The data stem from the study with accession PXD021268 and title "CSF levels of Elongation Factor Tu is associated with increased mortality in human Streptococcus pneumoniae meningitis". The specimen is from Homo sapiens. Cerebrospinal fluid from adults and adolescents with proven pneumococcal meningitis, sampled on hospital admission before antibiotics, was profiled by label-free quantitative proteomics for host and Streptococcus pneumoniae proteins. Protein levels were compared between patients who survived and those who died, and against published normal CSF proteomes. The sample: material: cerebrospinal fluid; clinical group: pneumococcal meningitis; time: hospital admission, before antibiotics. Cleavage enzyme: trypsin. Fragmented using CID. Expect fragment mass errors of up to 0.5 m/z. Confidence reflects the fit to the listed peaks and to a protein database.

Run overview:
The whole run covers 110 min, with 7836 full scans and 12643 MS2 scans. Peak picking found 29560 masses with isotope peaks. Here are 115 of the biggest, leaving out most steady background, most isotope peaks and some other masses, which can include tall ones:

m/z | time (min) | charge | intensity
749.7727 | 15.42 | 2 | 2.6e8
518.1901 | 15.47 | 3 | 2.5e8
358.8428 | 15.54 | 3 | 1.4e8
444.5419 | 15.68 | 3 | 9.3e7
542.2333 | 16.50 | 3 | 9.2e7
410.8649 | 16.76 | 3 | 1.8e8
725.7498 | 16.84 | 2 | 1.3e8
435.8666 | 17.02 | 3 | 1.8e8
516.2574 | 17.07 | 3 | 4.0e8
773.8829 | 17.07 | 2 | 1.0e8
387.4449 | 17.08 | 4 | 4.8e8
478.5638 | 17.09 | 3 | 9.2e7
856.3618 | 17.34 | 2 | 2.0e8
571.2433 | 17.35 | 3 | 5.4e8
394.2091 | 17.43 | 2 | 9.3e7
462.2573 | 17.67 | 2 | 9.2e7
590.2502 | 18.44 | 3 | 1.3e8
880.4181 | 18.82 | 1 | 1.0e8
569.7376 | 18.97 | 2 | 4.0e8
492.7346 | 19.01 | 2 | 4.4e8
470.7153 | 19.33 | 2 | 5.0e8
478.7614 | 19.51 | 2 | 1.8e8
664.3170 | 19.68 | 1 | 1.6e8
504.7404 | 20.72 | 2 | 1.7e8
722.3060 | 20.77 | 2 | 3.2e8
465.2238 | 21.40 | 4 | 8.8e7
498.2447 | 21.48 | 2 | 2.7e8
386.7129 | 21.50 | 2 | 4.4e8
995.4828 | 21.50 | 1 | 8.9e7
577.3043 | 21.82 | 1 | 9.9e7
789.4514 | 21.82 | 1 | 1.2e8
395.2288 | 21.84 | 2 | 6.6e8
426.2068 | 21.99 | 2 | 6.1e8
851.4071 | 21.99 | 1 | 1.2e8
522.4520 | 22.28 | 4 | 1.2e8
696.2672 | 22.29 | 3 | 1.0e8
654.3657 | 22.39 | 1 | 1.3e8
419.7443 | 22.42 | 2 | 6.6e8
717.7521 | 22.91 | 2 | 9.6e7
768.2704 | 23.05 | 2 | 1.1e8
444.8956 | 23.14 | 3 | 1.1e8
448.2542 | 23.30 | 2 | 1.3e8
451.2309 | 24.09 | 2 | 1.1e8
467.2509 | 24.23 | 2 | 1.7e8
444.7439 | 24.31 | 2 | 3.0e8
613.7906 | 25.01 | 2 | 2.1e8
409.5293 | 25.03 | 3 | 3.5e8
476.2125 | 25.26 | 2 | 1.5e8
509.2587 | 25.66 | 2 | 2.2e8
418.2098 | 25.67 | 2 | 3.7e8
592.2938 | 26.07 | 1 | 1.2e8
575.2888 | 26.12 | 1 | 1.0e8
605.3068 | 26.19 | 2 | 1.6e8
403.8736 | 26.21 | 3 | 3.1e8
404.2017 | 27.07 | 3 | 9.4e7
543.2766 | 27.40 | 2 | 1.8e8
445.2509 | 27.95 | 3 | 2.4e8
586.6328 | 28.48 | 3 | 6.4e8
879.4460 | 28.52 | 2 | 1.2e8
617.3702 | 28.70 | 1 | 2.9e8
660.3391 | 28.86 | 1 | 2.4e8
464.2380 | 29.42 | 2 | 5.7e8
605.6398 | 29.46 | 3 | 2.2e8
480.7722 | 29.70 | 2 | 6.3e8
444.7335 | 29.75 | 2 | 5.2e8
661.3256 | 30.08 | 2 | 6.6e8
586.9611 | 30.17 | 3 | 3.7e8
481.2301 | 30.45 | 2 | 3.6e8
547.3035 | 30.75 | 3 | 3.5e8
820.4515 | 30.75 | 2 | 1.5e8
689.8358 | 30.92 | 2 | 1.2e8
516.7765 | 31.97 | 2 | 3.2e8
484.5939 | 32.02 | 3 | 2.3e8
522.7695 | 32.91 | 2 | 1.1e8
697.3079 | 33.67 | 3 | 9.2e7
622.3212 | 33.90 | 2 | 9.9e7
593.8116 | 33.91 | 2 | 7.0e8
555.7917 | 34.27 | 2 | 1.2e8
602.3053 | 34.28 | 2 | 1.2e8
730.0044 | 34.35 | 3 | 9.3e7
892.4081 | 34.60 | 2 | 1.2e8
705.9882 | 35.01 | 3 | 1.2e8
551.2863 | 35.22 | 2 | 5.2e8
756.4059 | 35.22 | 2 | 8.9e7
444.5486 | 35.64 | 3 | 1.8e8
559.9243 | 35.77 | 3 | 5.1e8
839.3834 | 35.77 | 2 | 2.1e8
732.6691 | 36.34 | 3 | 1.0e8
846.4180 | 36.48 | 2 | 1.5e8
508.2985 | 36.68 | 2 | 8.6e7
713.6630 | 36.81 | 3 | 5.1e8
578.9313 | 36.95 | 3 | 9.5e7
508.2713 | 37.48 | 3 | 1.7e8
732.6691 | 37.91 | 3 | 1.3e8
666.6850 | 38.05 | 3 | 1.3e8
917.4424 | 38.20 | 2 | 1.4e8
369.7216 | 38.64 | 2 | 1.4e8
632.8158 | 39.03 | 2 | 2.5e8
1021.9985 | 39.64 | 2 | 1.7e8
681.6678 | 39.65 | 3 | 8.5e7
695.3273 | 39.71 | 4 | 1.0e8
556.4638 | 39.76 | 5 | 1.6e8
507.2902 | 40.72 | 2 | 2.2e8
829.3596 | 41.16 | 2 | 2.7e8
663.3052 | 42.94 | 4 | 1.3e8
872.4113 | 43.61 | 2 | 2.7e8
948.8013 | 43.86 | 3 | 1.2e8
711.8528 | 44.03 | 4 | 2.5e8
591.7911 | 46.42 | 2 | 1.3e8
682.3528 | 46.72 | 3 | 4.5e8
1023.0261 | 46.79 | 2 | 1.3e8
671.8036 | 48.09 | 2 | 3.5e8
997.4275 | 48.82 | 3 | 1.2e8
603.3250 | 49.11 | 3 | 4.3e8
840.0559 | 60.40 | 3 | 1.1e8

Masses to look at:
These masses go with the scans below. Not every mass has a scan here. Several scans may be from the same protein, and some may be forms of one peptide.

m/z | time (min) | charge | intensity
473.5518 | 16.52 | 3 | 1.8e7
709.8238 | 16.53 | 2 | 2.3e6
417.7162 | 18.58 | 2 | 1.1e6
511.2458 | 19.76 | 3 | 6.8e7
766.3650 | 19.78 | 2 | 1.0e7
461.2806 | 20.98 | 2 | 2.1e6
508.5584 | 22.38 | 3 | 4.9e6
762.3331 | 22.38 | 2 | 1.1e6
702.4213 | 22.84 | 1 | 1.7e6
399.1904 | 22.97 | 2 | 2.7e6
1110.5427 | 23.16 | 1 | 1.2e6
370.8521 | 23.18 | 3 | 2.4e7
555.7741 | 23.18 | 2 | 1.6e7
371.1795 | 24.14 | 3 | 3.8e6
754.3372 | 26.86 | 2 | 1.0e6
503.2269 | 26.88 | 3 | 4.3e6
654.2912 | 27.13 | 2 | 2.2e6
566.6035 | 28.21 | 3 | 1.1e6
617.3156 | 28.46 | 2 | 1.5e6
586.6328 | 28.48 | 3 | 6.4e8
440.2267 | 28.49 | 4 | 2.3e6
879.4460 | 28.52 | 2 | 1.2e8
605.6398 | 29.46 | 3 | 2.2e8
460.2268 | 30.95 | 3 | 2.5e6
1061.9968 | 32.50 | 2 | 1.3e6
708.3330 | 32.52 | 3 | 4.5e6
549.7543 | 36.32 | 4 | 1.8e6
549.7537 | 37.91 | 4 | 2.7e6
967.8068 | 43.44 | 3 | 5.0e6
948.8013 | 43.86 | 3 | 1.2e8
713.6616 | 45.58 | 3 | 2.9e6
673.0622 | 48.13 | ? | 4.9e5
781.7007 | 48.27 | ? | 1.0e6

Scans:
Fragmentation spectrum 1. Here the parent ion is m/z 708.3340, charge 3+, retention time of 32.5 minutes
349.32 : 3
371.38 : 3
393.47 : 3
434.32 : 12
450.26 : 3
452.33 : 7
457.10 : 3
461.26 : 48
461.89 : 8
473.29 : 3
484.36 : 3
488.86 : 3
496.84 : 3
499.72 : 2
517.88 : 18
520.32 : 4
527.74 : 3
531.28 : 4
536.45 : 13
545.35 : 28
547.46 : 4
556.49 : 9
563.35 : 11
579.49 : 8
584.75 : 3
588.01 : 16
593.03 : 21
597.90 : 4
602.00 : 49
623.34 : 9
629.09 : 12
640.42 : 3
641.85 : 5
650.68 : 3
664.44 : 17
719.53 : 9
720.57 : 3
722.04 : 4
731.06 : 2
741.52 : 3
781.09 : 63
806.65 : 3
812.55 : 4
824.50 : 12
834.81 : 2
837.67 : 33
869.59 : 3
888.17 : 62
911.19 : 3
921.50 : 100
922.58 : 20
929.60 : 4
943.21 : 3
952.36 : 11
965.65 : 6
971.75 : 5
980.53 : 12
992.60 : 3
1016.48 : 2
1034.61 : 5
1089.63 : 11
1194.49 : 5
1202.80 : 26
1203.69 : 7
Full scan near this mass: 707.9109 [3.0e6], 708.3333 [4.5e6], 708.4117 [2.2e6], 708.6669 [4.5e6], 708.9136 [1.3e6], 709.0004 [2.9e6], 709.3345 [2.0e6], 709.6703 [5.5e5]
Leading candidate: YGQTIRPIC[+57.0215]LPC[+57.0215]TEGTTR
Estimated confidence: 0.99
Matched peaks:
| m/z | ion |
|---|---|
| 434.32 | y4 |
| 664.44 | y6 |
| 824.50 | y7 |
| 921.50 | y8 |
| 461.26 | y8²⁺ |
| 1034.61 | y9 |
| 517.88 | y9²⁺ |
| 597.90 | y10²⁺ |
| 837.67 | y14²⁺ |
| 888.17 | y15²⁺ |
| 952.36 | y16²⁺ |
| 980.53 | y17²⁺ |
| 349.32 | b3 |
| 450.26 | b4 |
| 719.53 | b6 |
| 929.60 | b8 |
| 1089.63 | b9 |
| 1202.80 | b10 |
| 602.00 | b10²⁺ |
| 650.68 | b11²⁺ |
| 536.45 | b9-H2O²⁺ |
| 593.03 | b10-H2O²⁺ |
| 563.35 | y5 or b5 |
| 781.09 | y13²⁺ or b13²⁺ |
| 720.57 | b6+i |
| 922.58 | y8+i |
| 1203.69 | b10+i |

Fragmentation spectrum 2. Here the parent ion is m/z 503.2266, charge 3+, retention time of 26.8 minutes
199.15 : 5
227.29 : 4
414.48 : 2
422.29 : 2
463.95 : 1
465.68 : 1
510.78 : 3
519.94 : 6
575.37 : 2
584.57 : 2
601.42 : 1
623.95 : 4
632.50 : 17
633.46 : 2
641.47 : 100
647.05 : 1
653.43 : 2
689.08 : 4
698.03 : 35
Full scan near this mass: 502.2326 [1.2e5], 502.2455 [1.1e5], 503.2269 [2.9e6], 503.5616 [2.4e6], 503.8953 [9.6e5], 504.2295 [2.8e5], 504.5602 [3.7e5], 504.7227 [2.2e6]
Leading candidate: ILNEHTFC[+57.0215]AGMSK
Estimated confidence: 0.99
Matched peaks:
| m/z | ion |
|---|---|
| 653.43 | y6 |
| 519.94 | y9²⁺ |
| 584.57 | y10²⁺ |
| 641.47 | y11²⁺ |
| 698.03 | y12²⁺ |
| 227.29 | b2 |
| 510.78 | y9-H2O²⁺ |
| 575.37 | y10-H2O²⁺ |
| 632.50 | y11-H2O²⁺ |
| 689.08 | y12-H2O²⁺ |
| 199.15 | a2 |

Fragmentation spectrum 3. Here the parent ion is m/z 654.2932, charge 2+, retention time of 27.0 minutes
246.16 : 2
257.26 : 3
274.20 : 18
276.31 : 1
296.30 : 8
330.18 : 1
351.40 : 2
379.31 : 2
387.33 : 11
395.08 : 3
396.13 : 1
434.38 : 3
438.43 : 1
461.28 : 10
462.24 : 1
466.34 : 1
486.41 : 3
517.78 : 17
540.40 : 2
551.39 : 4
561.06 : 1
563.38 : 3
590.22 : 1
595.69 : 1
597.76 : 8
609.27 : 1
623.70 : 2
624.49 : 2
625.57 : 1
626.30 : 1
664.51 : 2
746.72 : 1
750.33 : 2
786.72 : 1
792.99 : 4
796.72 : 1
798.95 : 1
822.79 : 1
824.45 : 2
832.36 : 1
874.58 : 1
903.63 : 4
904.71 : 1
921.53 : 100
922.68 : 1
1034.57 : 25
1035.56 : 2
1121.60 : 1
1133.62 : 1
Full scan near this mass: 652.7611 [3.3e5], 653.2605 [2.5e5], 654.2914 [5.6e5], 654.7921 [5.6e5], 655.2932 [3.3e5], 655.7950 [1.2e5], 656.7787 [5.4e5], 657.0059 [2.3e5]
Compared with scan 1, the neutral mass is about 815.41 Da lighter. The peaks in common include scan 1's y4, y7, y8, y8²⁺, y9, y9²⁺ and y10²⁺. Moved by the same mass: that scan's b9 to 274.20 (b2 here), b10 to 387.33 (b3 here).
Leading candidate: IC[+57.0215]LPC[+57.0215]TEGTTR
Estimated confidence: 0.99
Matched peaks:
| m/z | ion |
|---|---|
| 434.38 | y4 |
| 563.38 | y5 |
| 824.45 | y7 |
| 921.53 | y8 |
| 461.28 | y8²⁺ |
| 1034.57 | y9 |
| 517.78 | y9²⁺ |
| 597.76 | y10²⁺ |
| 274.20 | b2 |
| 387.33 | b3 |
| 257.26 | b2-NH3 |
| 922.68 | y8+i |
| 1035.56 | y9+i |

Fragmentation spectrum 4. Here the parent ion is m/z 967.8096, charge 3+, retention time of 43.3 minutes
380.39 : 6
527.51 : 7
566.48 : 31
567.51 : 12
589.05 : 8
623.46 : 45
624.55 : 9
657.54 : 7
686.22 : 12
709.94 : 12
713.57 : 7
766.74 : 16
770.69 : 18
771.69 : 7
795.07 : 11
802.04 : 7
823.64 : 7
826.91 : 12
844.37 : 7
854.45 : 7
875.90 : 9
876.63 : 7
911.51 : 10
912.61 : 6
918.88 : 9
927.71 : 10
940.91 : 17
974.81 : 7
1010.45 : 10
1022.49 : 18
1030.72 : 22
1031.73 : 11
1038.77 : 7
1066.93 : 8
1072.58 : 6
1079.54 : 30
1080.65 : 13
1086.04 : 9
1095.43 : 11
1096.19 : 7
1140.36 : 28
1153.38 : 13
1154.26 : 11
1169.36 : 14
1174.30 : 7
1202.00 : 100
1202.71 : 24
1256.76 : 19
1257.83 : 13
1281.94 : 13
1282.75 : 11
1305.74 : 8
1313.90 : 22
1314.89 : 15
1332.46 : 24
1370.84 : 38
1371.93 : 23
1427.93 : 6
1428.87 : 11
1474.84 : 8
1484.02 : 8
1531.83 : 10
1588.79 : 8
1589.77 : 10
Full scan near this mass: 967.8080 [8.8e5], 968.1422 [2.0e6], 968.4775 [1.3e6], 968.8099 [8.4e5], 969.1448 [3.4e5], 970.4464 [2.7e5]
Leading candidate: THTC[+57.0215]PPC[+57.0215]PAPE[+57.0215]LLGGPSVFLFPPKPK
Estimated confidence: 0.70
Other candidates: none of these, probability 0.30
Matched peaks:
| m/z | ion |
|---|---|
| 566.48 | y5 |
| 713.57 | y6 |
| 1256.76 | y11 |
| 1313.90 | y12 |
| 657.54 | y12²⁺ |
| 1370.84 | y13 |
| 686.22 | y13²⁺ |
| 1484.02 | y14 |
| 940.91 | y17²⁺ |
| 1153.38 | y21²⁺ |
| 1202.00 | y22²⁺ |
| 1281.94 | y23²⁺ |
| 1332.46 | y24²⁺ |
| 854.45 | b7 |
| 1022.49 | b9 |
| 1305.74 | b11 |
| 709.94 | b12²⁺ |
| 1531.83 | b13 |
| 766.74 | b13²⁺ |
| 1588.79 | b14 |
| 795.07 | b14²⁺ |
| 823.64 | b15²⁺ |
| 1038.77 | b19²⁺ |
| 1095.43 | b20²⁺ |
| 567.51 | y5+i |
| 1257.83 | y11+i |
| 1314.89 | y12+i |
| 1371.93 | y13+i |

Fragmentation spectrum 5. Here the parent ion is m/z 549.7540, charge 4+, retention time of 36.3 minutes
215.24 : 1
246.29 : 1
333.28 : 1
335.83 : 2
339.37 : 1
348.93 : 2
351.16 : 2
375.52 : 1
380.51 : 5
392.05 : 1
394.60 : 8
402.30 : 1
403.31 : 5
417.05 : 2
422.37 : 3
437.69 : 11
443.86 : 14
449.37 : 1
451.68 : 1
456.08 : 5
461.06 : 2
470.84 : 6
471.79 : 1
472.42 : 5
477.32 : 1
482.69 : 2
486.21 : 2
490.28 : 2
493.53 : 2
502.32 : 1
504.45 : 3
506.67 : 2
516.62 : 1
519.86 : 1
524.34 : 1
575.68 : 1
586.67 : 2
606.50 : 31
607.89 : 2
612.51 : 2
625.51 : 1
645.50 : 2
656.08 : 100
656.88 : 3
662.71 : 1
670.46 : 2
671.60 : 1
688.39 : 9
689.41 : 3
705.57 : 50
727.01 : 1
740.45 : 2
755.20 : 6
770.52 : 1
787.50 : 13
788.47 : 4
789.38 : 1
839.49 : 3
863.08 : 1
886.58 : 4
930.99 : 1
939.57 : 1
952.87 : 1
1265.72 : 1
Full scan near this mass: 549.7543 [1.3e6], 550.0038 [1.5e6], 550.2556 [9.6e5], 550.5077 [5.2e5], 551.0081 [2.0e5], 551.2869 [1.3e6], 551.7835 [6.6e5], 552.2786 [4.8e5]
Leading candidate: TPEVTC[+57.0215]VVVD[+57.0215]VSHEDPEVK
Estimated confidence: 0.30
Other candidates: TPEVTC[+57.0215]VVVDVSH[+57.0215]EDPEVK, probability 0.25; TPEVTC[+57.0215]VVVDVSHE[+57.0215]DPEVK, probability 0.10; TPEVTC[+57.0215]VVVDVSHED[+57.0215]PEVK, probability 0.05; none of these, probability 0.30
The site of the modification is ambiguous.
Matched peaks, taking the likeliest candidate:
| m/z | ion |
|---|---|
| 472.42 | y4 |
| 606.50 | y10²⁺ |
| 656.08 | y11²⁺ |
| 437.69 | y11³⁺ |
| 705.57 | y12²⁺ |
| 755.20 | y13²⁺ |
| 688.39 | b6 |
| 787.50 | b7 |
| 886.58 | b8 |
| 443.86 | b8²⁺ |
| 493.53 | b9²⁺ |
| 689.41 | b6+i |
| 788.47 | b7+i |

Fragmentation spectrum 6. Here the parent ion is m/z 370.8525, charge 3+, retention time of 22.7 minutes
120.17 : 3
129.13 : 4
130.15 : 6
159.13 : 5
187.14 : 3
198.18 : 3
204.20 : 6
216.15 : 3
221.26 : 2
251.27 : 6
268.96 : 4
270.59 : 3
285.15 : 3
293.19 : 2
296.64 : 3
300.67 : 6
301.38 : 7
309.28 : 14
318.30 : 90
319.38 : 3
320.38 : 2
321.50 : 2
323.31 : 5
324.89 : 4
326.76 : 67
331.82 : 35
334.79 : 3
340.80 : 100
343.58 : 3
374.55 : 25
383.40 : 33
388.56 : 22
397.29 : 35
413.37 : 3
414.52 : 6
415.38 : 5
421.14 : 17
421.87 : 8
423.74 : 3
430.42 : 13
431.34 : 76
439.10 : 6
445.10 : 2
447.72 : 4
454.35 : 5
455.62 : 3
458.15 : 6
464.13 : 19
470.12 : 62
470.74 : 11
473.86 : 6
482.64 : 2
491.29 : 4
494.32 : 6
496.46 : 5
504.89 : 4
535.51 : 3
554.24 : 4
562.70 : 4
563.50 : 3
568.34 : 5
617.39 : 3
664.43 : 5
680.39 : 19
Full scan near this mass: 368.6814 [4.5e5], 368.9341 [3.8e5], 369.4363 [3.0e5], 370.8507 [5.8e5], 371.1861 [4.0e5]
Leading candidate: LHQDWLNGK
Estimated confidence: 0.99
Matched peaks:
| m/z | ion |
|---|---|
| 204.20 | y2 |
| 318.30 | y3 |
| 431.34 | y4 |
| 617.39 | y5 |
| 309.28 | y5²⁺ |
| 251.27 | b2 |
| 494.32 | b4 |
| 680.39 | b5 |
| 340.80 | b5²⁺ |
| 397.29 | b6²⁺ |
| 331.82 | b5-H2O²⁺ |
| 388.56 | b6-H2O²⁺ |
| 159.13 | immonium W |

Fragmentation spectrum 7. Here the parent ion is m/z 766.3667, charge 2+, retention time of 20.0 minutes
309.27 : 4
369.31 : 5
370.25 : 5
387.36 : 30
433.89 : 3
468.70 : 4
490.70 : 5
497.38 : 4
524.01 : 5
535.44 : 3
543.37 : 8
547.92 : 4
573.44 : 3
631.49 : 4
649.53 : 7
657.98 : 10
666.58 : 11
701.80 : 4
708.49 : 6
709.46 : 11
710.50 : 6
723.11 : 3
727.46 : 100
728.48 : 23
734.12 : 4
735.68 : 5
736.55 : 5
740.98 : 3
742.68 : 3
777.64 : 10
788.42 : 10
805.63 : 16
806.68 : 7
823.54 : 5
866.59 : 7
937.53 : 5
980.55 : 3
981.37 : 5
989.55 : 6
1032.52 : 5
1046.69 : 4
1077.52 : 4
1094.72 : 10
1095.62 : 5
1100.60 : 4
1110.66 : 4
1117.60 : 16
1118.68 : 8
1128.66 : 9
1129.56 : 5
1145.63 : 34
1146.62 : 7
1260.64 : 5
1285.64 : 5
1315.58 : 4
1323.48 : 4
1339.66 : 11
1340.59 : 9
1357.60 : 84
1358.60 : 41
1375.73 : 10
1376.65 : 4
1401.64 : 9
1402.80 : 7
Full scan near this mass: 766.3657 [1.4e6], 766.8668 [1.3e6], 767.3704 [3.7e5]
Leading candidate: IYGNSNRPSGVPDR
Estimated confidence: 0.99
Matched peaks:
| m/z | ion |
|---|---|
| 387.36 | y3 |
| 543.37 | y5 |
| 727.46 | y7 |
| 535.44 | b5 |
| 649.53 | b6 |
| 805.63 | b7 |
| 989.55 | b9 |
| 1046.69 | b10 |
| 1145.63 | b11 |
| 1357.60 | b13 |
| 369.31 | y3-H2O |
| 370.25 | y3-NH3 |
| 709.46 | y7-H2O |
| 866.59 | y8-NH3 |
| 980.55 | y9-NH3 |
| 1401.64 | y13-NH3 |
| 631.49 | b6-H2O |
| 788.42 | b7-NH3 |
| 1128.66 | b11-NH3 |
| 1339.66 | b13-H2O |
| 1117.60 | a11 |
| 728.48 | y7+i |
| 806.68 | b7+i |
| 1129.56 | b11-NH3+i |
| 1146.62 | b11+i |
| 1340.59 | b13-H2O+i |
| 1358.60 | b13+i |
| 1402.80 | y13-NH3+i |

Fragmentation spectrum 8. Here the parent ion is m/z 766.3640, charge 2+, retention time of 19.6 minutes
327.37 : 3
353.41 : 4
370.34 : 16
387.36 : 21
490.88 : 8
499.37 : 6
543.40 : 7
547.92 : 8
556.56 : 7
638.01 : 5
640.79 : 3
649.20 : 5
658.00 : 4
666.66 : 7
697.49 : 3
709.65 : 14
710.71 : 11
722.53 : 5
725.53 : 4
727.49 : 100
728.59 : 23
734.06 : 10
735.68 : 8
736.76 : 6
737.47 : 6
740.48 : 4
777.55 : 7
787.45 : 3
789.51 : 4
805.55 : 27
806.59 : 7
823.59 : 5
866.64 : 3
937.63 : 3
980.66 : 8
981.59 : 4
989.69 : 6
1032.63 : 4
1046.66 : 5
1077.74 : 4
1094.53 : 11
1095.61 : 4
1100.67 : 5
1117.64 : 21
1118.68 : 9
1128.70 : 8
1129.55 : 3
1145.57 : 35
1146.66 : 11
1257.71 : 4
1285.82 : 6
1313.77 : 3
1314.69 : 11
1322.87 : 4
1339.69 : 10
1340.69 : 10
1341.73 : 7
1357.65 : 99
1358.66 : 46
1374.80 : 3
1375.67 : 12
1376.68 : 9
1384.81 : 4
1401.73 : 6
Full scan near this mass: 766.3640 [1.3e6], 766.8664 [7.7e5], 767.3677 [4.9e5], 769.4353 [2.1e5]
The same precursor as scan 7 and at about the same time. Shared peaks include that scan's b7, b9, b10, b11, b13, y3, y5 and y7.
Leading candidate: IYGNSNRPSGVPDR
Estimated confidence: 0.98
Matched peaks:
| m/z | ion |
|---|---|
| 387.36 | y3 |
| 543.40 | y5 |
| 727.49 | y7 |
| 499.37 | y9²⁺ |
| 649.20 | b6 |
| 805.55 | b7 |
| 989.69 | b9 |
| 1046.66 | b10 |
| 1145.57 | b11 |
| 1357.65 | b13 |
| 370.34 | y3-NH3 |
| 866.64 | y8-NH3 |
| 980.66 | y9-NH3 |
| 1401.73 | y13-NH3 |
| 787.45 | b7-H2O |
| 1128.70 | b11-NH3 |
| 1339.69 | b13-H2O |
| 1340.69 | b13-NH3 |
| 777.55 | a7 |
| 1117.64 | a11 |
| 728.59 | y7+i |
| 806.59 | b7+i |
| 981.59 | y9-NH3+i |
| 1129.55 | b11-NH3+i |
| 1146.66 | b11+i |
| 1341.73 | b13-NH3+i |
| 1358.66 | b13+i |

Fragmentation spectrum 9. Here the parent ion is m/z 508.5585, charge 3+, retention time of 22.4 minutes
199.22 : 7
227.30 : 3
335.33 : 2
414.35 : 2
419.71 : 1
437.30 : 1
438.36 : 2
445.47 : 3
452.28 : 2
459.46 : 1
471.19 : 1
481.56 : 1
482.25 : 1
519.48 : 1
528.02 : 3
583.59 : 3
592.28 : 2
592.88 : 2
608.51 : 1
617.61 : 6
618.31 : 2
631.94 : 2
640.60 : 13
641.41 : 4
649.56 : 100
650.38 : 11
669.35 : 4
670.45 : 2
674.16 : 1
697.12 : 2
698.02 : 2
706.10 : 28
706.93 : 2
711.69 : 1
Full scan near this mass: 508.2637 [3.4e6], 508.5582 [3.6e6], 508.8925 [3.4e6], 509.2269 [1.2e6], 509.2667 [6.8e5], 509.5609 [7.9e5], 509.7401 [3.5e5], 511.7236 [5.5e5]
Against scan 2, the neutral mass is about 16.00 Da heavier. Recurring here: that scan's b2. Moved by the same mass, divided by the ion's charge: scan 2's y6 to 669.35, y9²⁺ to 528.02, y10²⁺ to 592.28, y11²⁺ to 649.56, y12²⁺ to 706.10.
Leading candidate: ILNEHTFC[+57.0215]AGM[+15.9949]SK
Estimated confidence: 0.99
Matched peaks:
| m/z | ion |
|---|---|
| 438.36 | y4 |
| 669.35 | y6 |
| 528.02 | y9²⁺ |
| 592.28 | y10²⁺ |
| 649.56 | y11²⁺ |
| 706.10 | y12²⁺ |
| 227.30 | b2 |
| 640.60 | y11-H2O²⁺ |
| 199.22 | a2 |
| 670.45 | y6+i |

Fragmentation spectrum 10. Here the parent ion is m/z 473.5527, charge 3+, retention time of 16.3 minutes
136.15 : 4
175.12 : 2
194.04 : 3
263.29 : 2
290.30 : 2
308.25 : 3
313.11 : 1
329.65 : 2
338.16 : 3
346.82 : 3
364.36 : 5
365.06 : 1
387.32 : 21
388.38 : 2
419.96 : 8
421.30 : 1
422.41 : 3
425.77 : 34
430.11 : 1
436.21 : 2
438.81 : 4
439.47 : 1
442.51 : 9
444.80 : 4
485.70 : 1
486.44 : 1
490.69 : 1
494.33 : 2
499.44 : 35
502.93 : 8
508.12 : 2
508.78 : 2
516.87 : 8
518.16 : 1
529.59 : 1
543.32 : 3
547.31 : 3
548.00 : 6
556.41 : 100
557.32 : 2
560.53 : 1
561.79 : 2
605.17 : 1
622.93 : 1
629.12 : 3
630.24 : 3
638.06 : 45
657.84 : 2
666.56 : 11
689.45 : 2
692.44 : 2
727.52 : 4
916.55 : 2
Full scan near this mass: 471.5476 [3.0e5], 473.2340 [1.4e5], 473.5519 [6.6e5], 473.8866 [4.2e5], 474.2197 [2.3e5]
Compared with scan 8, the neutral mass is about 113.08 Da lighter. Shared peaks include scan 8's y3, y5, y7 and y9²⁺. Shifted by that mass: scan 8's b7 to 692.44 (b6 here).
Leading candidate: YGNSNRPSGVPDR
Estimated confidence: 0.98
Matched peaks:
| m/z | ion |
|---|---|
| 175.12 | y1 |
| 387.32 | y3 |
| 543.32 | y5 |
| 630.24 | y6 |
| 727.52 | y7 |
| 364.36 | y7²⁺ |
| 442.51 | y8²⁺ |
| 499.44 | y9²⁺ |
| 422.41 | b4 |
| 692.44 | b6 |
| 346.82 | b6²⁺ |
| 438.81 | b8²⁺ |
| 516.87 | b10²⁺ |
| 916.55 | b9-NH3 |
| 556.41 | b11-H2O²⁺ |
| 388.38 | y3+i |

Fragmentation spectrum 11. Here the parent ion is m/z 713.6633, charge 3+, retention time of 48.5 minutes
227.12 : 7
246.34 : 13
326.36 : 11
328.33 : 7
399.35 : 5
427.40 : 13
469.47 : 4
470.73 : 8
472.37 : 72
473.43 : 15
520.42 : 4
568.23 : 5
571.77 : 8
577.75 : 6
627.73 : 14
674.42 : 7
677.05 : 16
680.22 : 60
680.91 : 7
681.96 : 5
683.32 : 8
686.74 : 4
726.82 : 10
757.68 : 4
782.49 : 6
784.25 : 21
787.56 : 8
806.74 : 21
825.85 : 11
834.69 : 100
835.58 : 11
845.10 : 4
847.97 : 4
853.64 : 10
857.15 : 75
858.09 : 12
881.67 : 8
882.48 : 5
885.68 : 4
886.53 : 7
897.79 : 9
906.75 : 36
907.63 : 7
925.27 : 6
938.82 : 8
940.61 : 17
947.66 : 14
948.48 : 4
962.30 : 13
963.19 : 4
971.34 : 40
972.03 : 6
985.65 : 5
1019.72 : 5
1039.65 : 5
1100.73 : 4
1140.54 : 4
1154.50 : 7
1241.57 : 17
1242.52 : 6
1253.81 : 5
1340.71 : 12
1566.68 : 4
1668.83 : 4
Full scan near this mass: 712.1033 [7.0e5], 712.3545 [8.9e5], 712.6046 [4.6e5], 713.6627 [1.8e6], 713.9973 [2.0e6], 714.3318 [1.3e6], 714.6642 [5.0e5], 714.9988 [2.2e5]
Leading candidate: TPEVTC[+57.0215]VVVDVSHEDPEVK
Estimated confidence: 0.99
Matched peaks:
| m/z | ion |
|---|---|
| 246.34 | y2 |
| 472.37 | y4 |
| 853.64 | y7 |
| 940.61 | y8 |
| 470.73 | y8²⁺ |
| 1039.65 | y9 |
| 520.42 | y9²⁺ |
| 1253.81 | y11 |
| 627.73 | y11²⁺ |
| 677.05 | y12²⁺ |
| 726.82 | y13²⁺ |
| 806.74 | y14²⁺ |
| 857.15 | y15²⁺ |
| 571.77 | y15³⁺ |
| 906.75 | y16²⁺ |
| 971.34 | y17²⁺ |
| 1019.72 | y18²⁺ |
| 680.22 | y18³⁺ |
| 328.33 | b3 |
| 427.40 | b4 |
| 787.56 | b7 |
| 886.53 | b8 |
| 985.65 | b9 |
| 1100.73 | b10 |
| 834.69 | b15²⁺ |
| 947.66 | b17²⁺ |
| 897.79 | y16-H2O²⁺ |
| 962.30 | y17-H2O²⁺ |
| 399.35 | a4 |
| 473.43 | y4+i |

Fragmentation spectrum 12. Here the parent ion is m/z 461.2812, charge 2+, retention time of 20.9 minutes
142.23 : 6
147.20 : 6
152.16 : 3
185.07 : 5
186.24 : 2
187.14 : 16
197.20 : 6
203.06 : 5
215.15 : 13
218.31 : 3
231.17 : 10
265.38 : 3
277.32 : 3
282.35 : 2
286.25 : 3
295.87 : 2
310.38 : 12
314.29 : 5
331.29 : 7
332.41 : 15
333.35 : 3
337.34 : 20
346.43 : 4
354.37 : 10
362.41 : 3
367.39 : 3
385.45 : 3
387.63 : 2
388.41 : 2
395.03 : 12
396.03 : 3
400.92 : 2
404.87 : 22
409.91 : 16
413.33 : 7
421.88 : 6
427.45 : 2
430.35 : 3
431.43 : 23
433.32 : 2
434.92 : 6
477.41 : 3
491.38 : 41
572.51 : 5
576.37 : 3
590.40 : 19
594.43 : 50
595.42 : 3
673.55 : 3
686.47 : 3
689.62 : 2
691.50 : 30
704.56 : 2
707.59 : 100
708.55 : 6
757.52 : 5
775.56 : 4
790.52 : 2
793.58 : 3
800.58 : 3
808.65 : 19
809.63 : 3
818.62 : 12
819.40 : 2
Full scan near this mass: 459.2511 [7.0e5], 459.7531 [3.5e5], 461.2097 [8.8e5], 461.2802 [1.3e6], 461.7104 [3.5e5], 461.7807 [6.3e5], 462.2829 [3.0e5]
Leading candidate: LTLYVGKK
Estimated confidence: 0.99
Matched peaks:
| m/z | ion |
|---|---|
| 147.20 | y1 |
| 332.41 | y3 |
| 431.43 | y4 |
| 594.43 | y5 |
| 707.59 | y6 |
| 354.37 | y6²⁺ |
| 808.65 | y7 |
| 404.87 | y7²⁺ |
| 215.15 | b2 |
| 491.38 | b4 |
| 590.40 | b5 |
| 775.56 | b7 |
| 314.29 | y3-H2O |
| 413.33 | y4-H2O |
| 790.52 | y7-H2O |
| 197.20 | b2-H2O |
| 310.38 | b3-H2O |
| 572.51 | b5-H2O |
| 757.52 | b7-H2O |
| 187.14 | a2 |
| 595.42 | y5+i |
| 708.55 | y6+i |
| 809.63 | y7+i |

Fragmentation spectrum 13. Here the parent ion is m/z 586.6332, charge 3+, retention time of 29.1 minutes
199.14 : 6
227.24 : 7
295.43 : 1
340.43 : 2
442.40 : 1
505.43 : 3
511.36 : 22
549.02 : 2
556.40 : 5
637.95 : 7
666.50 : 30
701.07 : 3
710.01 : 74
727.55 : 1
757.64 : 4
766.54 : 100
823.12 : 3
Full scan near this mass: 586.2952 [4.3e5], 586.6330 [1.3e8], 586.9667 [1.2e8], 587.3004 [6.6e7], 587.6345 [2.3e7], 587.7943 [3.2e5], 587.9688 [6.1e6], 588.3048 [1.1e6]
Leading candidate: LLIYGNSNRPSGVPDR
Estimated confidence: 0.90
Matched peaks:
| m/z | ion |
|---|---|
| 727.55 | y7 |
| 710.01 | y13²⁺ |
| 766.54 | y14²⁺ |
| 511.36 | y14³⁺ |
| 823.12 | y15²⁺ |
| 227.24 | b2 |
| 340.43 | b3 |
| 701.07 | y13-H2O²⁺ |
| 757.64 | y14-H2O²⁺ |
| 199.14 | a2 |

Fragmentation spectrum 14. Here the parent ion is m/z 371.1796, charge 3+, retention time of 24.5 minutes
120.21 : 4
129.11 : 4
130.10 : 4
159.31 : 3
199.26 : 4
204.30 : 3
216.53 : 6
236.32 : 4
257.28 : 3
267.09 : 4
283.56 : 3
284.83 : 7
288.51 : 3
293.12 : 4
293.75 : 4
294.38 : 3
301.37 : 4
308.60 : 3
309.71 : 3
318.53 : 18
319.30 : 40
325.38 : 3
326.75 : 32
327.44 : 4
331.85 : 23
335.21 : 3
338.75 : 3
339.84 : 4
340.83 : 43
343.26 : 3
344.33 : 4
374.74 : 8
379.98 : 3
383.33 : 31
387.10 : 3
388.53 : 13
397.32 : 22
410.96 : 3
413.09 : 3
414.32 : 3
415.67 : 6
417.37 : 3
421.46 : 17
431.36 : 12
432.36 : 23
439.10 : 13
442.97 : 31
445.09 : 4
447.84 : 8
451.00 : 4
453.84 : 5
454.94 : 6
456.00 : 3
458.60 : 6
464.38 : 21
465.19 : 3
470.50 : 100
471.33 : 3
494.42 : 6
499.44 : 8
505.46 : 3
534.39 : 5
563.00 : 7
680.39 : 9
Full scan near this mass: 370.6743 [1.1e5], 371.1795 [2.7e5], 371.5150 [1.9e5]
Leading candidate: IM[+15.9949]GASGFLDGK
Estimated confidence: 0.80
Other candidates: none of these, probability 0.20
Matched peaks:
| m/z | ion |
|---|---|
| 204.30 | y2 |
| 319.30 | y3 |
| 432.36 | y4 |
| 680.39 | b7 |
| 340.83 | b7²⁺ |
| 397.32 | b8²⁺ |
| 331.85 | b7-H2O²⁺ |
| 388.53 | b8-H2O²⁺ |
| 318.53 | y6²⁺ or b3 |
| 120.21 | immonium F |

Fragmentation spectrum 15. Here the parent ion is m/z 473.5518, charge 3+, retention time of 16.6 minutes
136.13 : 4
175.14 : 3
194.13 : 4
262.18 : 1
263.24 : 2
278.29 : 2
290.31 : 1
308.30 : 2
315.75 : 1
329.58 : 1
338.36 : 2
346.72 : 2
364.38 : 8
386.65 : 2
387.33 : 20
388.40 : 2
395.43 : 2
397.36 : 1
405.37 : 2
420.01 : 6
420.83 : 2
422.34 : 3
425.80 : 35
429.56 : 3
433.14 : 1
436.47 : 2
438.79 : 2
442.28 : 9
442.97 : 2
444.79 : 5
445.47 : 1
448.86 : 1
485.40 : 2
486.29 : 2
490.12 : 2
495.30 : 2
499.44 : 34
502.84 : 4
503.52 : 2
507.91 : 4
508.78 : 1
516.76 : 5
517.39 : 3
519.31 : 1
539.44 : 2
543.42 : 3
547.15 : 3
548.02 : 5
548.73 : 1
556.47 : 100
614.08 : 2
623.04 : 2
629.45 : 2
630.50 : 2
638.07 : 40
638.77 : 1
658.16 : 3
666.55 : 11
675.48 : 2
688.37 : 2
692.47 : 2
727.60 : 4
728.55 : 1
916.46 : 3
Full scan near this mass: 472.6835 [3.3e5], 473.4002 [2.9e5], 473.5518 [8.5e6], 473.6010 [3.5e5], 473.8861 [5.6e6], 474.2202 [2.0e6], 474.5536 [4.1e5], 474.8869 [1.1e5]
The same precursor as scan 10 and at about the same time. Recurring here: scan 10's y1, y3, y5, y6, y7, y7²⁺, y8²⁺ and y9²⁺.
Leading candidate: YGNSNRPSGVPDR
Estimated confidence: 0.98
Matched peaks:
| m/z | ion |
|---|---|
| 175.14 | y1 |
| 387.33 | y3 |
| 543.42 | y5 |
| 630.50 | y6 |
| 727.60 | y7 |
| 364.38 | y7²⁺ |
| 442.28 | y8²⁺ |
| 499.44 | y9²⁺ |
| 422.34 | b4 |
| 692.47 | b6 |
| 438.79 | b8²⁺ |
| 916.46 | b9-NH3 |
| 556.47 | b11-H2O²⁺ |
| 388.40 | y3+i |
| 728.55 | y7+i |

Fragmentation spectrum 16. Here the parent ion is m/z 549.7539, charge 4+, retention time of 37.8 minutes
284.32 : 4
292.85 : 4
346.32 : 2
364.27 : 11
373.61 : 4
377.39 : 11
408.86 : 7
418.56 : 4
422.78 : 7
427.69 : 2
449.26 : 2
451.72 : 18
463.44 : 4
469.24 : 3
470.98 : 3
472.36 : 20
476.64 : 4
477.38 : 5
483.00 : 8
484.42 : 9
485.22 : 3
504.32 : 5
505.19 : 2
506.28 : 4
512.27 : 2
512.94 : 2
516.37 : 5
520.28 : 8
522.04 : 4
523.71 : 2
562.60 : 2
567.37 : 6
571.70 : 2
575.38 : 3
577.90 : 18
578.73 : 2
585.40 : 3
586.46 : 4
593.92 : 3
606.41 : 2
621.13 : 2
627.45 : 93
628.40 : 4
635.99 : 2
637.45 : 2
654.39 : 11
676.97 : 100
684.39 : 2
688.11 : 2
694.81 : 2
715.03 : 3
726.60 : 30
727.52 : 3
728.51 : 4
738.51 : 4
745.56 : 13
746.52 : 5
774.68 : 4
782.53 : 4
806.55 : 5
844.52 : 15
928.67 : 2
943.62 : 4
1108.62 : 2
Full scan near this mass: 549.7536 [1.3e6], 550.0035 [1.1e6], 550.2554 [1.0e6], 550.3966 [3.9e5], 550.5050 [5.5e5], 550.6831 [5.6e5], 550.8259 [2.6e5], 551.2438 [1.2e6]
Compared with scan 11, the neutral mass is about 57.02 Da heavier. Recurring here: that scan's y4, y9²⁺, y11²⁺, y12²⁺, y13²⁺ and y14²⁺. Moved by the same mass: that scan's b4 to 484.42, b7 to 844.52, b8 to 943.62.
Leading candidate: [+57.0215]-TPEVTC[+57.0215]VVVDVSHEDPEVK
Estimated confidence: 0.65
Other candidates: TPE[+57.0215]VTC[+57.0215]VVVDVSHEDPEVK, probability 0.05; none of these, probability 0.30
The site of the modification is ambiguous.
Matched peaks, taking the likeliest candidate:
| m/z | ion |
|---|---|
| 472.36 | y4 |
| 520.28 | y9²⁺ |
| 577.90 | y10²⁺ |
| 627.45 | y11²⁺ |
| 676.97 | y12²⁺ |
| 451.72 | y12³⁺ |
| 726.60 | y13²⁺ |
| 806.55 | y14²⁺ |
| 484.42 | b4 |
| 585.40 | b5 |
| 745.56 | b6 |
| 844.52 | b7 |
| 943.62 | b8 |
| 567.37 | b5-H2O |
| 485.22 | b4+i |
| 746.52 | b6+i |

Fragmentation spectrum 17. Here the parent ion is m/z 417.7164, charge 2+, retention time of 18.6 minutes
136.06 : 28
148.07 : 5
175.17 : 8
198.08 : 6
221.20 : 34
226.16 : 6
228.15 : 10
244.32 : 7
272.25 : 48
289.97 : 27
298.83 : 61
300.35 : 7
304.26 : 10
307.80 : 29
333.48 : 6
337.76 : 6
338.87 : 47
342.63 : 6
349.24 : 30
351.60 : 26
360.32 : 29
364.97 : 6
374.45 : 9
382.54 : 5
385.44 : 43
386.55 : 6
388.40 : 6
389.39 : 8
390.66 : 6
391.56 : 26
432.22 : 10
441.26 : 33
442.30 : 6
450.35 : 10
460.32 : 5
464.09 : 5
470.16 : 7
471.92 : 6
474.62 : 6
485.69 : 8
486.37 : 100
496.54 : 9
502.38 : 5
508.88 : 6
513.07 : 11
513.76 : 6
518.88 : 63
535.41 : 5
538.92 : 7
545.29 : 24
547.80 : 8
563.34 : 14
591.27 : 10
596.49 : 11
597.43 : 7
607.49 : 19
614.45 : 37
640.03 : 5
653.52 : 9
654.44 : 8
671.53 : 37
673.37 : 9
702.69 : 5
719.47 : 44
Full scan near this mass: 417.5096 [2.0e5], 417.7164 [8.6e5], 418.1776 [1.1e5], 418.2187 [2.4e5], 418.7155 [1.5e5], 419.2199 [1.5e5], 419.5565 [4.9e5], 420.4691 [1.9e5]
Against scan 1, the neutral mass is about 1288.56 Da lighter. Recurring here: that scan's b3, b4 and b6. Shifted by that mass, divided by the ion's charge: scan 1's y16²⁺ to 307.80 (y5²⁺ here).
Leading candidate: YGQTIRP
Estimated confidence: 0.99
Matched peaks:
| m/z | ion |
|---|---|
| 272.25 | y2 |
| 385.44 | y3 |
| 486.37 | y4 |
| 614.45 | y5 |
| 307.80 | y5²⁺ |
| 671.53 | y6 |
| 221.20 | b2 |
| 349.24 | b3 |
| 450.35 | b4 |
| 563.34 | b5 |
| 719.47 | b6 |
| 360.32 | b6²⁺ |
| 432.22 | b4-H2O |
| 545.29 | b5-H2O |
| 535.41 | a5 |
| 386.55 | y3+i |

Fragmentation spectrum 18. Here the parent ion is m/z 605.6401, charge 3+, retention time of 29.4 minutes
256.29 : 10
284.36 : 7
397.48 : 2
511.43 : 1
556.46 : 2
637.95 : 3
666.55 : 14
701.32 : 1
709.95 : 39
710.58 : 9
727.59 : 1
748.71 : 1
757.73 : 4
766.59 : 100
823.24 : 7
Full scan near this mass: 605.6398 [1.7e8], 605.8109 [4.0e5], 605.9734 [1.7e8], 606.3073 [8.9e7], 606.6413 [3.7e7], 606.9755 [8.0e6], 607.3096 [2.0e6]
Leading candidate: [+57.0215]-LLIYGNSNRPSGVPDR
Estimated confidence: 0.40
Other candidates: none of these, probability 0.60
Matched peaks:
| m/z | ion |
|---|---|
| 727.59 | y7 |
| 709.95 | y13²⁺ |
| 766.59 | y14²⁺ |
| 823.24 | y15²⁺ |
| 284.36 | b2 |
| 397.48 | b3 |
| 757.73 | y14-H2O²⁺ |
| 256.29 | a2 |

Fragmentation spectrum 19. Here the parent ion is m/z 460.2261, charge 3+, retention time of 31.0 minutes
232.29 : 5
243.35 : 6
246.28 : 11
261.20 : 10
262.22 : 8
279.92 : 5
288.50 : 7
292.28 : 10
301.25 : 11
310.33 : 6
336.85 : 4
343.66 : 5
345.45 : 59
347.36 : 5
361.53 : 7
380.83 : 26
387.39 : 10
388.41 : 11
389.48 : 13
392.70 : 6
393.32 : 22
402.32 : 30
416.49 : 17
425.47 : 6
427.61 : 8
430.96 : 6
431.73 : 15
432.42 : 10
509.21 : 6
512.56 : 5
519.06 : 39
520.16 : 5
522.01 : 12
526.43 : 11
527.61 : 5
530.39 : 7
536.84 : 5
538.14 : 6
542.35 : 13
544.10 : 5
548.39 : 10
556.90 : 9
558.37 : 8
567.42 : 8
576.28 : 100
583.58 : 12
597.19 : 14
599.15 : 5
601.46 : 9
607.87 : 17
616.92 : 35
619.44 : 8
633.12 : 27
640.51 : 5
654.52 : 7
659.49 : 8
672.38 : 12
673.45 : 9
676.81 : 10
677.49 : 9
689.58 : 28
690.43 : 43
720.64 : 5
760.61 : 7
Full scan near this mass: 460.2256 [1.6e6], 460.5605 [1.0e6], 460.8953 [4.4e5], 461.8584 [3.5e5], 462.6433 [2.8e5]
Leading candidate: [+57.0215]-STSGGTAALGC[+57.0215]LVK
Estimated confidence: 0.30
Other candidates: none of these, probability 0.70
Matched peaks:
| m/z | ion |
|---|---|
| 519.06 | y4 |
| 576.28 | y5 |
| 689.58 | y6 |
| 760.61 | y7 |
| 380.83 | y7²⁺ |
| 416.49 | y8²⁺ |
| 548.39 | b6 |
| 619.44 | b7 |
| 690.43 | b8 |
| 402.32 | b9²⁺ |
| 616.92 | b13²⁺ |
| 530.39 | b6-H2O |
| 301.25 | b7-H2O²⁺ |
| 393.32 | b9-H2O²⁺ |
| 246.28 | y2 or b2 |
| 345.45 | y6²⁺ or b8²⁺ |
| 672.38 | y6-NH3 or b8-H2O |
| 520.16 | y4+i |

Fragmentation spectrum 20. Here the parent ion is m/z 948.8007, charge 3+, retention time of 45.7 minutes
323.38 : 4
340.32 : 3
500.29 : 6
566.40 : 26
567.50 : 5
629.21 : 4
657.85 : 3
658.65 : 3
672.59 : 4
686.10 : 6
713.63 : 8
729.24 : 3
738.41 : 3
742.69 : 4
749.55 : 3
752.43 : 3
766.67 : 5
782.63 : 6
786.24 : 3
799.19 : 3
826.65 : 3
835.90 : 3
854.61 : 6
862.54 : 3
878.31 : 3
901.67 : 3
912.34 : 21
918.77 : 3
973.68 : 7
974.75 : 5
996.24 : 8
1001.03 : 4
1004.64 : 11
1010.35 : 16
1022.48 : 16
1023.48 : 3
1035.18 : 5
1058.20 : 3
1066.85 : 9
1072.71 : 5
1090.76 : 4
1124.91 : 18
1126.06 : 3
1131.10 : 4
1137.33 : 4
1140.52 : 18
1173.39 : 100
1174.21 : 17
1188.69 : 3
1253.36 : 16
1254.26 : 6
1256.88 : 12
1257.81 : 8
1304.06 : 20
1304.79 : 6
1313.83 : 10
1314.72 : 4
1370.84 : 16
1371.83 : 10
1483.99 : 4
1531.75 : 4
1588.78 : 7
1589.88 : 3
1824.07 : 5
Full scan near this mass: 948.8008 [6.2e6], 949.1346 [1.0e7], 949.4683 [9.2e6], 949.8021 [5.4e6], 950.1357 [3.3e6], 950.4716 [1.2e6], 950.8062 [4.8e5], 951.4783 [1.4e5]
Leading candidate: THTC[+57.0215]PPC[+57.0215]PAPELLGGPSVFLFPPKPK
Estimated confidence: 0.99
Matched peaks:
| m/z | ion |
|---|---|
| 566.40 | y5 |
| 713.63 | y6 |
| 826.65 | y7 |
| 973.68 | y8 |
| 1072.71 | y9 |
| 1256.88 | y11 |
| 1313.83 | y12 |
| 1370.84 | y13 |
| 686.10 | y13²⁺ |
| 1483.99 | y14 |
| 742.69 | y14²⁺ |
| 799.19 | y15²⁺ |
| 912.34 | y17²⁺ |
| 996.24 | y19²⁺ |
| 1124.91 | y21²⁺ |
| 1173.39 | y22²⁺ |
| 1253.36 | y23²⁺ |
| 1304.06 | y24²⁺ |
| 340.32 | b3 |
| 500.29 | b4 |
| 1022.48 | b9 |
| 1531.75 | b14 |
| 766.67 | b14²⁺ |
| 1588.78 | b15 |
| 1010.35 | b19²⁺ |
| 1066.85 | b20²⁺ |
| 1140.52 | b21²⁺ |
| 1188.69 | b22²⁺ |
| 1001.03 | b19-H2O²⁺ |
| 1131.10 | b21-H2O²⁺ |
| 567.50 | y5+i |
| 974.75 | y8+i |
| 1023.48 | b9+i |
| 1257.81 | y11+i |
| 1314.72 | y12+i |
| 1371.83 | y13+i |
| 1589.88 | b15+i |

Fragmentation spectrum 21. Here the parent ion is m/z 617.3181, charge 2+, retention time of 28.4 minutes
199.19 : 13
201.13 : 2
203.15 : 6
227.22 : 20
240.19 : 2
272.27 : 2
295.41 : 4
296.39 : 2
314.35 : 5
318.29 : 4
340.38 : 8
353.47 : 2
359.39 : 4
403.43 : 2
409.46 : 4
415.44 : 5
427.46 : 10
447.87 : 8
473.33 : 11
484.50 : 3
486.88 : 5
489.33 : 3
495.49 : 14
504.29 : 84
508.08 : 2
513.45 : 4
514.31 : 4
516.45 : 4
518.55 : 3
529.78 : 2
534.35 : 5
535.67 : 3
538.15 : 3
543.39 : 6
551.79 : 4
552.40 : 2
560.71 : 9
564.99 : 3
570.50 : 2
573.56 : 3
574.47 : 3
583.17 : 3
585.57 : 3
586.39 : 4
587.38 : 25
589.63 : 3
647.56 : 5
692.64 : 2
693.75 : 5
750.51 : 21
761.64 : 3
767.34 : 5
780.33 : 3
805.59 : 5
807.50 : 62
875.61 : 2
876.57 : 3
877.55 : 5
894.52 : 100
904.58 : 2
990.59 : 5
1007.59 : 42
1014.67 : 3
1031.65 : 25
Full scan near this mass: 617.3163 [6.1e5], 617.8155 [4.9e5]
Against scan 13, the neutral mass is about 524.26 Da lighter. The two peak together, so the shorter may have broken off the longer in the ion source. The peaks in common include scan 13's b2 and b3. Moved by the same mass, divided by the ion's charge: scan 13's y7 to 203.15 (y2 here), y13²⁺ to 447.87 (y8²⁺ here), y14²⁺ to 504.29 (y9²⁺ here), y15²⁺ to 560.71 (y10²⁺ here).
Leading candidate: LLIYGNSNRPS
Estimated confidence: 0.98
Matched peaks:
| m/z | ion |
|---|---|
| 203.15 | y2 |
| 359.39 | y3 |
| 473.33 | y4 |
| 894.52 | y8 |
| 447.87 | y8²⁺ |
| 1007.59 | y9 |
| 504.29 | y9²⁺ |
| 560.71 | y10²⁺ |
| 227.22 | b2 |
| 340.38 | b3 |
| 761.64 | b7 |
| 875.61 | b8 |
| 1031.65 | b9 |
| 876.57 | y8-H2O |
| 877.55 | y8-NH3 |
| 990.59 | y9-NH3 |
| 495.49 | y9-H2O²⁺ |
| 1014.67 | b9-NH3 |
| 199.19 | a2 |

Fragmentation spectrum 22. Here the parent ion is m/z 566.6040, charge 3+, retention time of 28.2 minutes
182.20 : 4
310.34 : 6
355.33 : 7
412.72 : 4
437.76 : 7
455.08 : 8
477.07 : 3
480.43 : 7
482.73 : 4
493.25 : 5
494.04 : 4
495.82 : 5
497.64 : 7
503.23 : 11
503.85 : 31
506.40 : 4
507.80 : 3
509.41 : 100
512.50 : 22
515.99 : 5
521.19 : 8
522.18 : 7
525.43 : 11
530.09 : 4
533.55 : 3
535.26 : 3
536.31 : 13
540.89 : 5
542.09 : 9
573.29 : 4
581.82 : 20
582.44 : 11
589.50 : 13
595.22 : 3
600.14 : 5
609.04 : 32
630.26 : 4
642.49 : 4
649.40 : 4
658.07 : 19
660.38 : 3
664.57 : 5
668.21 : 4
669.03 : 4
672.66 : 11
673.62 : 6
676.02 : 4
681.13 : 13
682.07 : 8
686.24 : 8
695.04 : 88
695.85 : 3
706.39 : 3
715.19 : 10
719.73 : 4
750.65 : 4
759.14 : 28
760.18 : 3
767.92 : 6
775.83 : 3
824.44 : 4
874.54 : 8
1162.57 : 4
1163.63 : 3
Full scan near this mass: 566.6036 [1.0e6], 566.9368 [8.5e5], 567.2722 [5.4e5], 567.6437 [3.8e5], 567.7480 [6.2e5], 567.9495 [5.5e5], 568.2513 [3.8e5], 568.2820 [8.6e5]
Leading candidate: [+57.0215]-DPNHFRPAGLPEKY
Estimated confidence: 0.65
Other candidates: none of these, probability 0.35
Matched peaks:
| m/z | ion |
|---|---|
| 182.20 | y1 |
| 310.34 | y2 |
| 536.31 | y4 |
| 649.40 | y5 |
| 706.39 | y6 |
| 874.54 | y8 |
| 437.76 | y8²⁺ |
| 515.99 | y9²⁺ |
| 589.50 | y10²⁺ |
| 658.07 | y11²⁺ |
| 715.19 | y12²⁺ |
| 509.41 | y13³⁺ |
| 521.19 | b4 |
| 668.21 | b5 |
| 824.44 | b6 |
| 412.72 | b6²⁺ |
| 525.43 | b9²⁺ |
| 1162.57 | b10 |
| 581.82 | b10²⁺ |
| 695.04 | b12²⁺ |
| 759.14 | b13²⁺ |
| 503.23 | b4-H2O |
| 1163.63 | b10+i |

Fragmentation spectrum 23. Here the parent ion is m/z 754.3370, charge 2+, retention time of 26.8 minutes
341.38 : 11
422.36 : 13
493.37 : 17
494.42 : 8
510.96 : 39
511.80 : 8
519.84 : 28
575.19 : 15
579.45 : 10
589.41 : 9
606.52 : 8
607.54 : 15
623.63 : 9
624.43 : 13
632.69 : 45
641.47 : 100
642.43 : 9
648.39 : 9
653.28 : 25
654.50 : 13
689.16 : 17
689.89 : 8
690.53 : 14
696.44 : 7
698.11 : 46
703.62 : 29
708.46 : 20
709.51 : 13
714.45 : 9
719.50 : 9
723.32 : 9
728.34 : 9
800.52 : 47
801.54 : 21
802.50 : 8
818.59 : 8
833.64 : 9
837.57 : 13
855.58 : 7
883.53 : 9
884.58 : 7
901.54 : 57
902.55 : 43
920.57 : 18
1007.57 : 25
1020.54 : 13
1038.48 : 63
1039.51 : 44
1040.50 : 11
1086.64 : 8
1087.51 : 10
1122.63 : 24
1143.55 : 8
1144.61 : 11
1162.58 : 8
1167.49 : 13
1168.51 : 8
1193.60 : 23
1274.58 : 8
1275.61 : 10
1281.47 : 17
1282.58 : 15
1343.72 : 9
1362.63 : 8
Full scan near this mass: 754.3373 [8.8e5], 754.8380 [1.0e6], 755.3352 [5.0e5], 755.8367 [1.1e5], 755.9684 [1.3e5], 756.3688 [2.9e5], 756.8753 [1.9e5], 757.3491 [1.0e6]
The same neutral mass as scan 2, at another charge and at about the same time. The peaks in common include that scan's y6, y9²⁺, y11²⁺ and y12²⁺.
Leading candidate: ILNEHTFC[+57.0215]AGMSK
Estimated confidence: 0.99
Matched peaks:
| m/z | ion |
|---|---|
| 422.36 | y4 |
| 493.37 | y5 |
| 653.28 | y6 |
| 800.52 | y7 |
| 901.54 | y8 |
| 1038.48 | y9 |
| 519.84 | y9²⁺ |
| 1167.49 | y10 |
| 1281.47 | y11 |
| 641.47 | y11²⁺ |
| 698.11 | y12²⁺ |
| 341.38 | b3 |
| 607.54 | b5 |
| 708.46 | b6 |
| 855.58 | b7 |
| 1086.64 | b9 |
| 1143.55 | b10 |
| 1274.58 | b11 |
| 883.53 | y8-H2O |
| 1020.54 | y9-H2O |
| 510.96 | y9-H2O²⁺ |
| 589.41 | b5-H2O |
| 690.53 | b6-H2O |
| 837.57 | b7-H2O |
| 1343.72 | b12-H2O |
| 579.45 | a5 |
| 494.42 | y5+i |
| 801.54 | y7+i |
| 1039.51 | y9+i |
| 1168.51 | y10+i |
| 1282.58 | y11+i |

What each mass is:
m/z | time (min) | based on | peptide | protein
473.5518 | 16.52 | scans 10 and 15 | YGNSNRPSGVPDR | IGLV1-40
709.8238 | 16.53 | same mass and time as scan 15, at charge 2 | YGNSNRPSGVPDR | IGLV1-40
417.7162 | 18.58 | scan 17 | YGQTIRP | CFB
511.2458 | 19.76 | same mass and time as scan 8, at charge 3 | IYGNSNRPSGVPDR | IGLV1-40
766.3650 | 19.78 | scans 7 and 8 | IYGNSNRPSGVPDR | IGLV1-40
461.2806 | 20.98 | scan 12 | LTLYVGKK | HP (or a close relative)
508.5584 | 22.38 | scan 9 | ILNEHTFC[+57.0215]AGM[+15.9949]SK | HP
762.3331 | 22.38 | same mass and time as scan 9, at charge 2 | ILNEHTFC[+57.0215]AGM[+15.9949]SK | HP
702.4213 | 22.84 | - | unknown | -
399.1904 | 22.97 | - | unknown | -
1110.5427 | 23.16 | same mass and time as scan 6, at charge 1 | LHQDWLNGK | Immunoglobulin gamma-1 heavy chain (P0DOX5) (or a close relative)
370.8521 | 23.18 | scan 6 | LHQDWLNGK | Immunoglobulin gamma-1 heavy chain (P0DOX5) (or a close relative)
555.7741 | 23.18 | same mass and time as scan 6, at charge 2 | LHQDWLNGK | Immunoglobulin gamma-1 heavy chain (P0DOX5) (or a close relative)
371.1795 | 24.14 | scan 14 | IM[+15.9949]GASGFLDGK (uncertain) | IGFN1, if the peptide is right
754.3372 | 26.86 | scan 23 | ILNEHTFC[+57.0215]AGMSK | HP
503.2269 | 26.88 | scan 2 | ILNEHTFC[+57.0215]AGMSK | HP
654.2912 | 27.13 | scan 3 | IC[+57.0215]LPC[+57.0215]TEGTTR | CFB
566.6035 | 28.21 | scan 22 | [+57.0215]-DPNHFRPAGLPEKY (uncertain) | SAA1 (or a close relative), if the peptide is right
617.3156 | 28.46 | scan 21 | LLIYGNSNRPS | IGLV1-40 (or a close relative)
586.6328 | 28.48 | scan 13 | LLIYGNSNRPSGVPDR | IGLV1-40
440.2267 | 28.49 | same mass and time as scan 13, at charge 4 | LLIYGNSNRPSGVPDR | IGLV1-40
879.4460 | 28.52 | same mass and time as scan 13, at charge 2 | LLIYGNSNRPSGVPDR | IGLV1-40
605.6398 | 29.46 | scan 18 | [+57.0215]-LLIYGNSNRPSGVPDR (only a guess) | IGLV1-40, if the peptide is right
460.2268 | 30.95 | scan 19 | [+57.0215]-STSGGTAALGC[+57.0215]LVK (only a guess) | Immunoglobulin gamma-1 heavy chain (P0DOX5) (or a close relative), if the peptide is right
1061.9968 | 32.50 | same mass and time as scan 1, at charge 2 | YGQTIRPIC[+57.0215]LPC[+57.0215]TEGTTR | CFB
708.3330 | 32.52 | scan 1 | YGQTIRPIC[+57.0215]LPC[+57.0215]TEGTTR | CFB
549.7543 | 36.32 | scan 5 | TPEVTC[+57.0215]VVVD[+57.0215]VSHEDPEVK (only a guess) | Immunoglobulin gamma-1 heavy chain (P0DOX5) (or a close relative), if the peptide is right
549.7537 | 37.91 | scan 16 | [+57.0215]-TPEVTC[+57.0215]VVVDVSHEDPEVK (uncertain) | Immunoglobulin gamma-1 heavy chain (P0DOX5) (or a close relative), if the peptide is right
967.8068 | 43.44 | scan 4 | THTC[+57.0215]PPC[+57.0215]PAPE[+57.0215]LLGGPSVFLFPPKPK (uncertain) | Immunoglobulin gamma-1 heavy chain (P0DOX5) (or a close relative), if the peptide is right
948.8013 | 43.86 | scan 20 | THTC[+57.0215]PPC[+57.0215]PAPELLGGPSVFLFPPKPK | Immunoglobulin gamma-1 heavy chain (P0DOX5) (or a close relative)
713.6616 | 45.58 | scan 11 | TPEVTC[+57.0215]VVVDVSHEDPEVK | Immunoglobulin gamma-1 heavy chain (P0DOX5) (or a close relative)
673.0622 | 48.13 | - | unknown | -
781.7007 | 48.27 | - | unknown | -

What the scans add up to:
- Scans 1, 3 and 17: 3 peptides of Complement factor B (CFB, P00751). These scans cover residues 588-605 of its 764 residues.
- Scans 2, 9, 12 and 23: 2 peptides of Haptoglobin (HP, P00738). These scans cover residues 221-228 and 333-345 of its 406 residues. 1 of the peptides could also come from a close relative.
- Scans 6, 11 and 20: 3 peptides of Immunoglobulin gamma-1 heavy chain (P0DOX5). These scans cover residues 225-250, 258-276 and 311-319 of its 449 residues. Each could also come from a close relative. Scans 4, 5, 16 and 19 may belong here too.
- Scans 7, 8, 10, 13, 15 and 21: 4 peptides of Immunoglobulin lambda variable 1-40 (IGLV1-40, P01703). These scans cover residues 67-82 of its 118 residues. 1 of the peptides could also come from a close relative. Scan 18 may belong here too.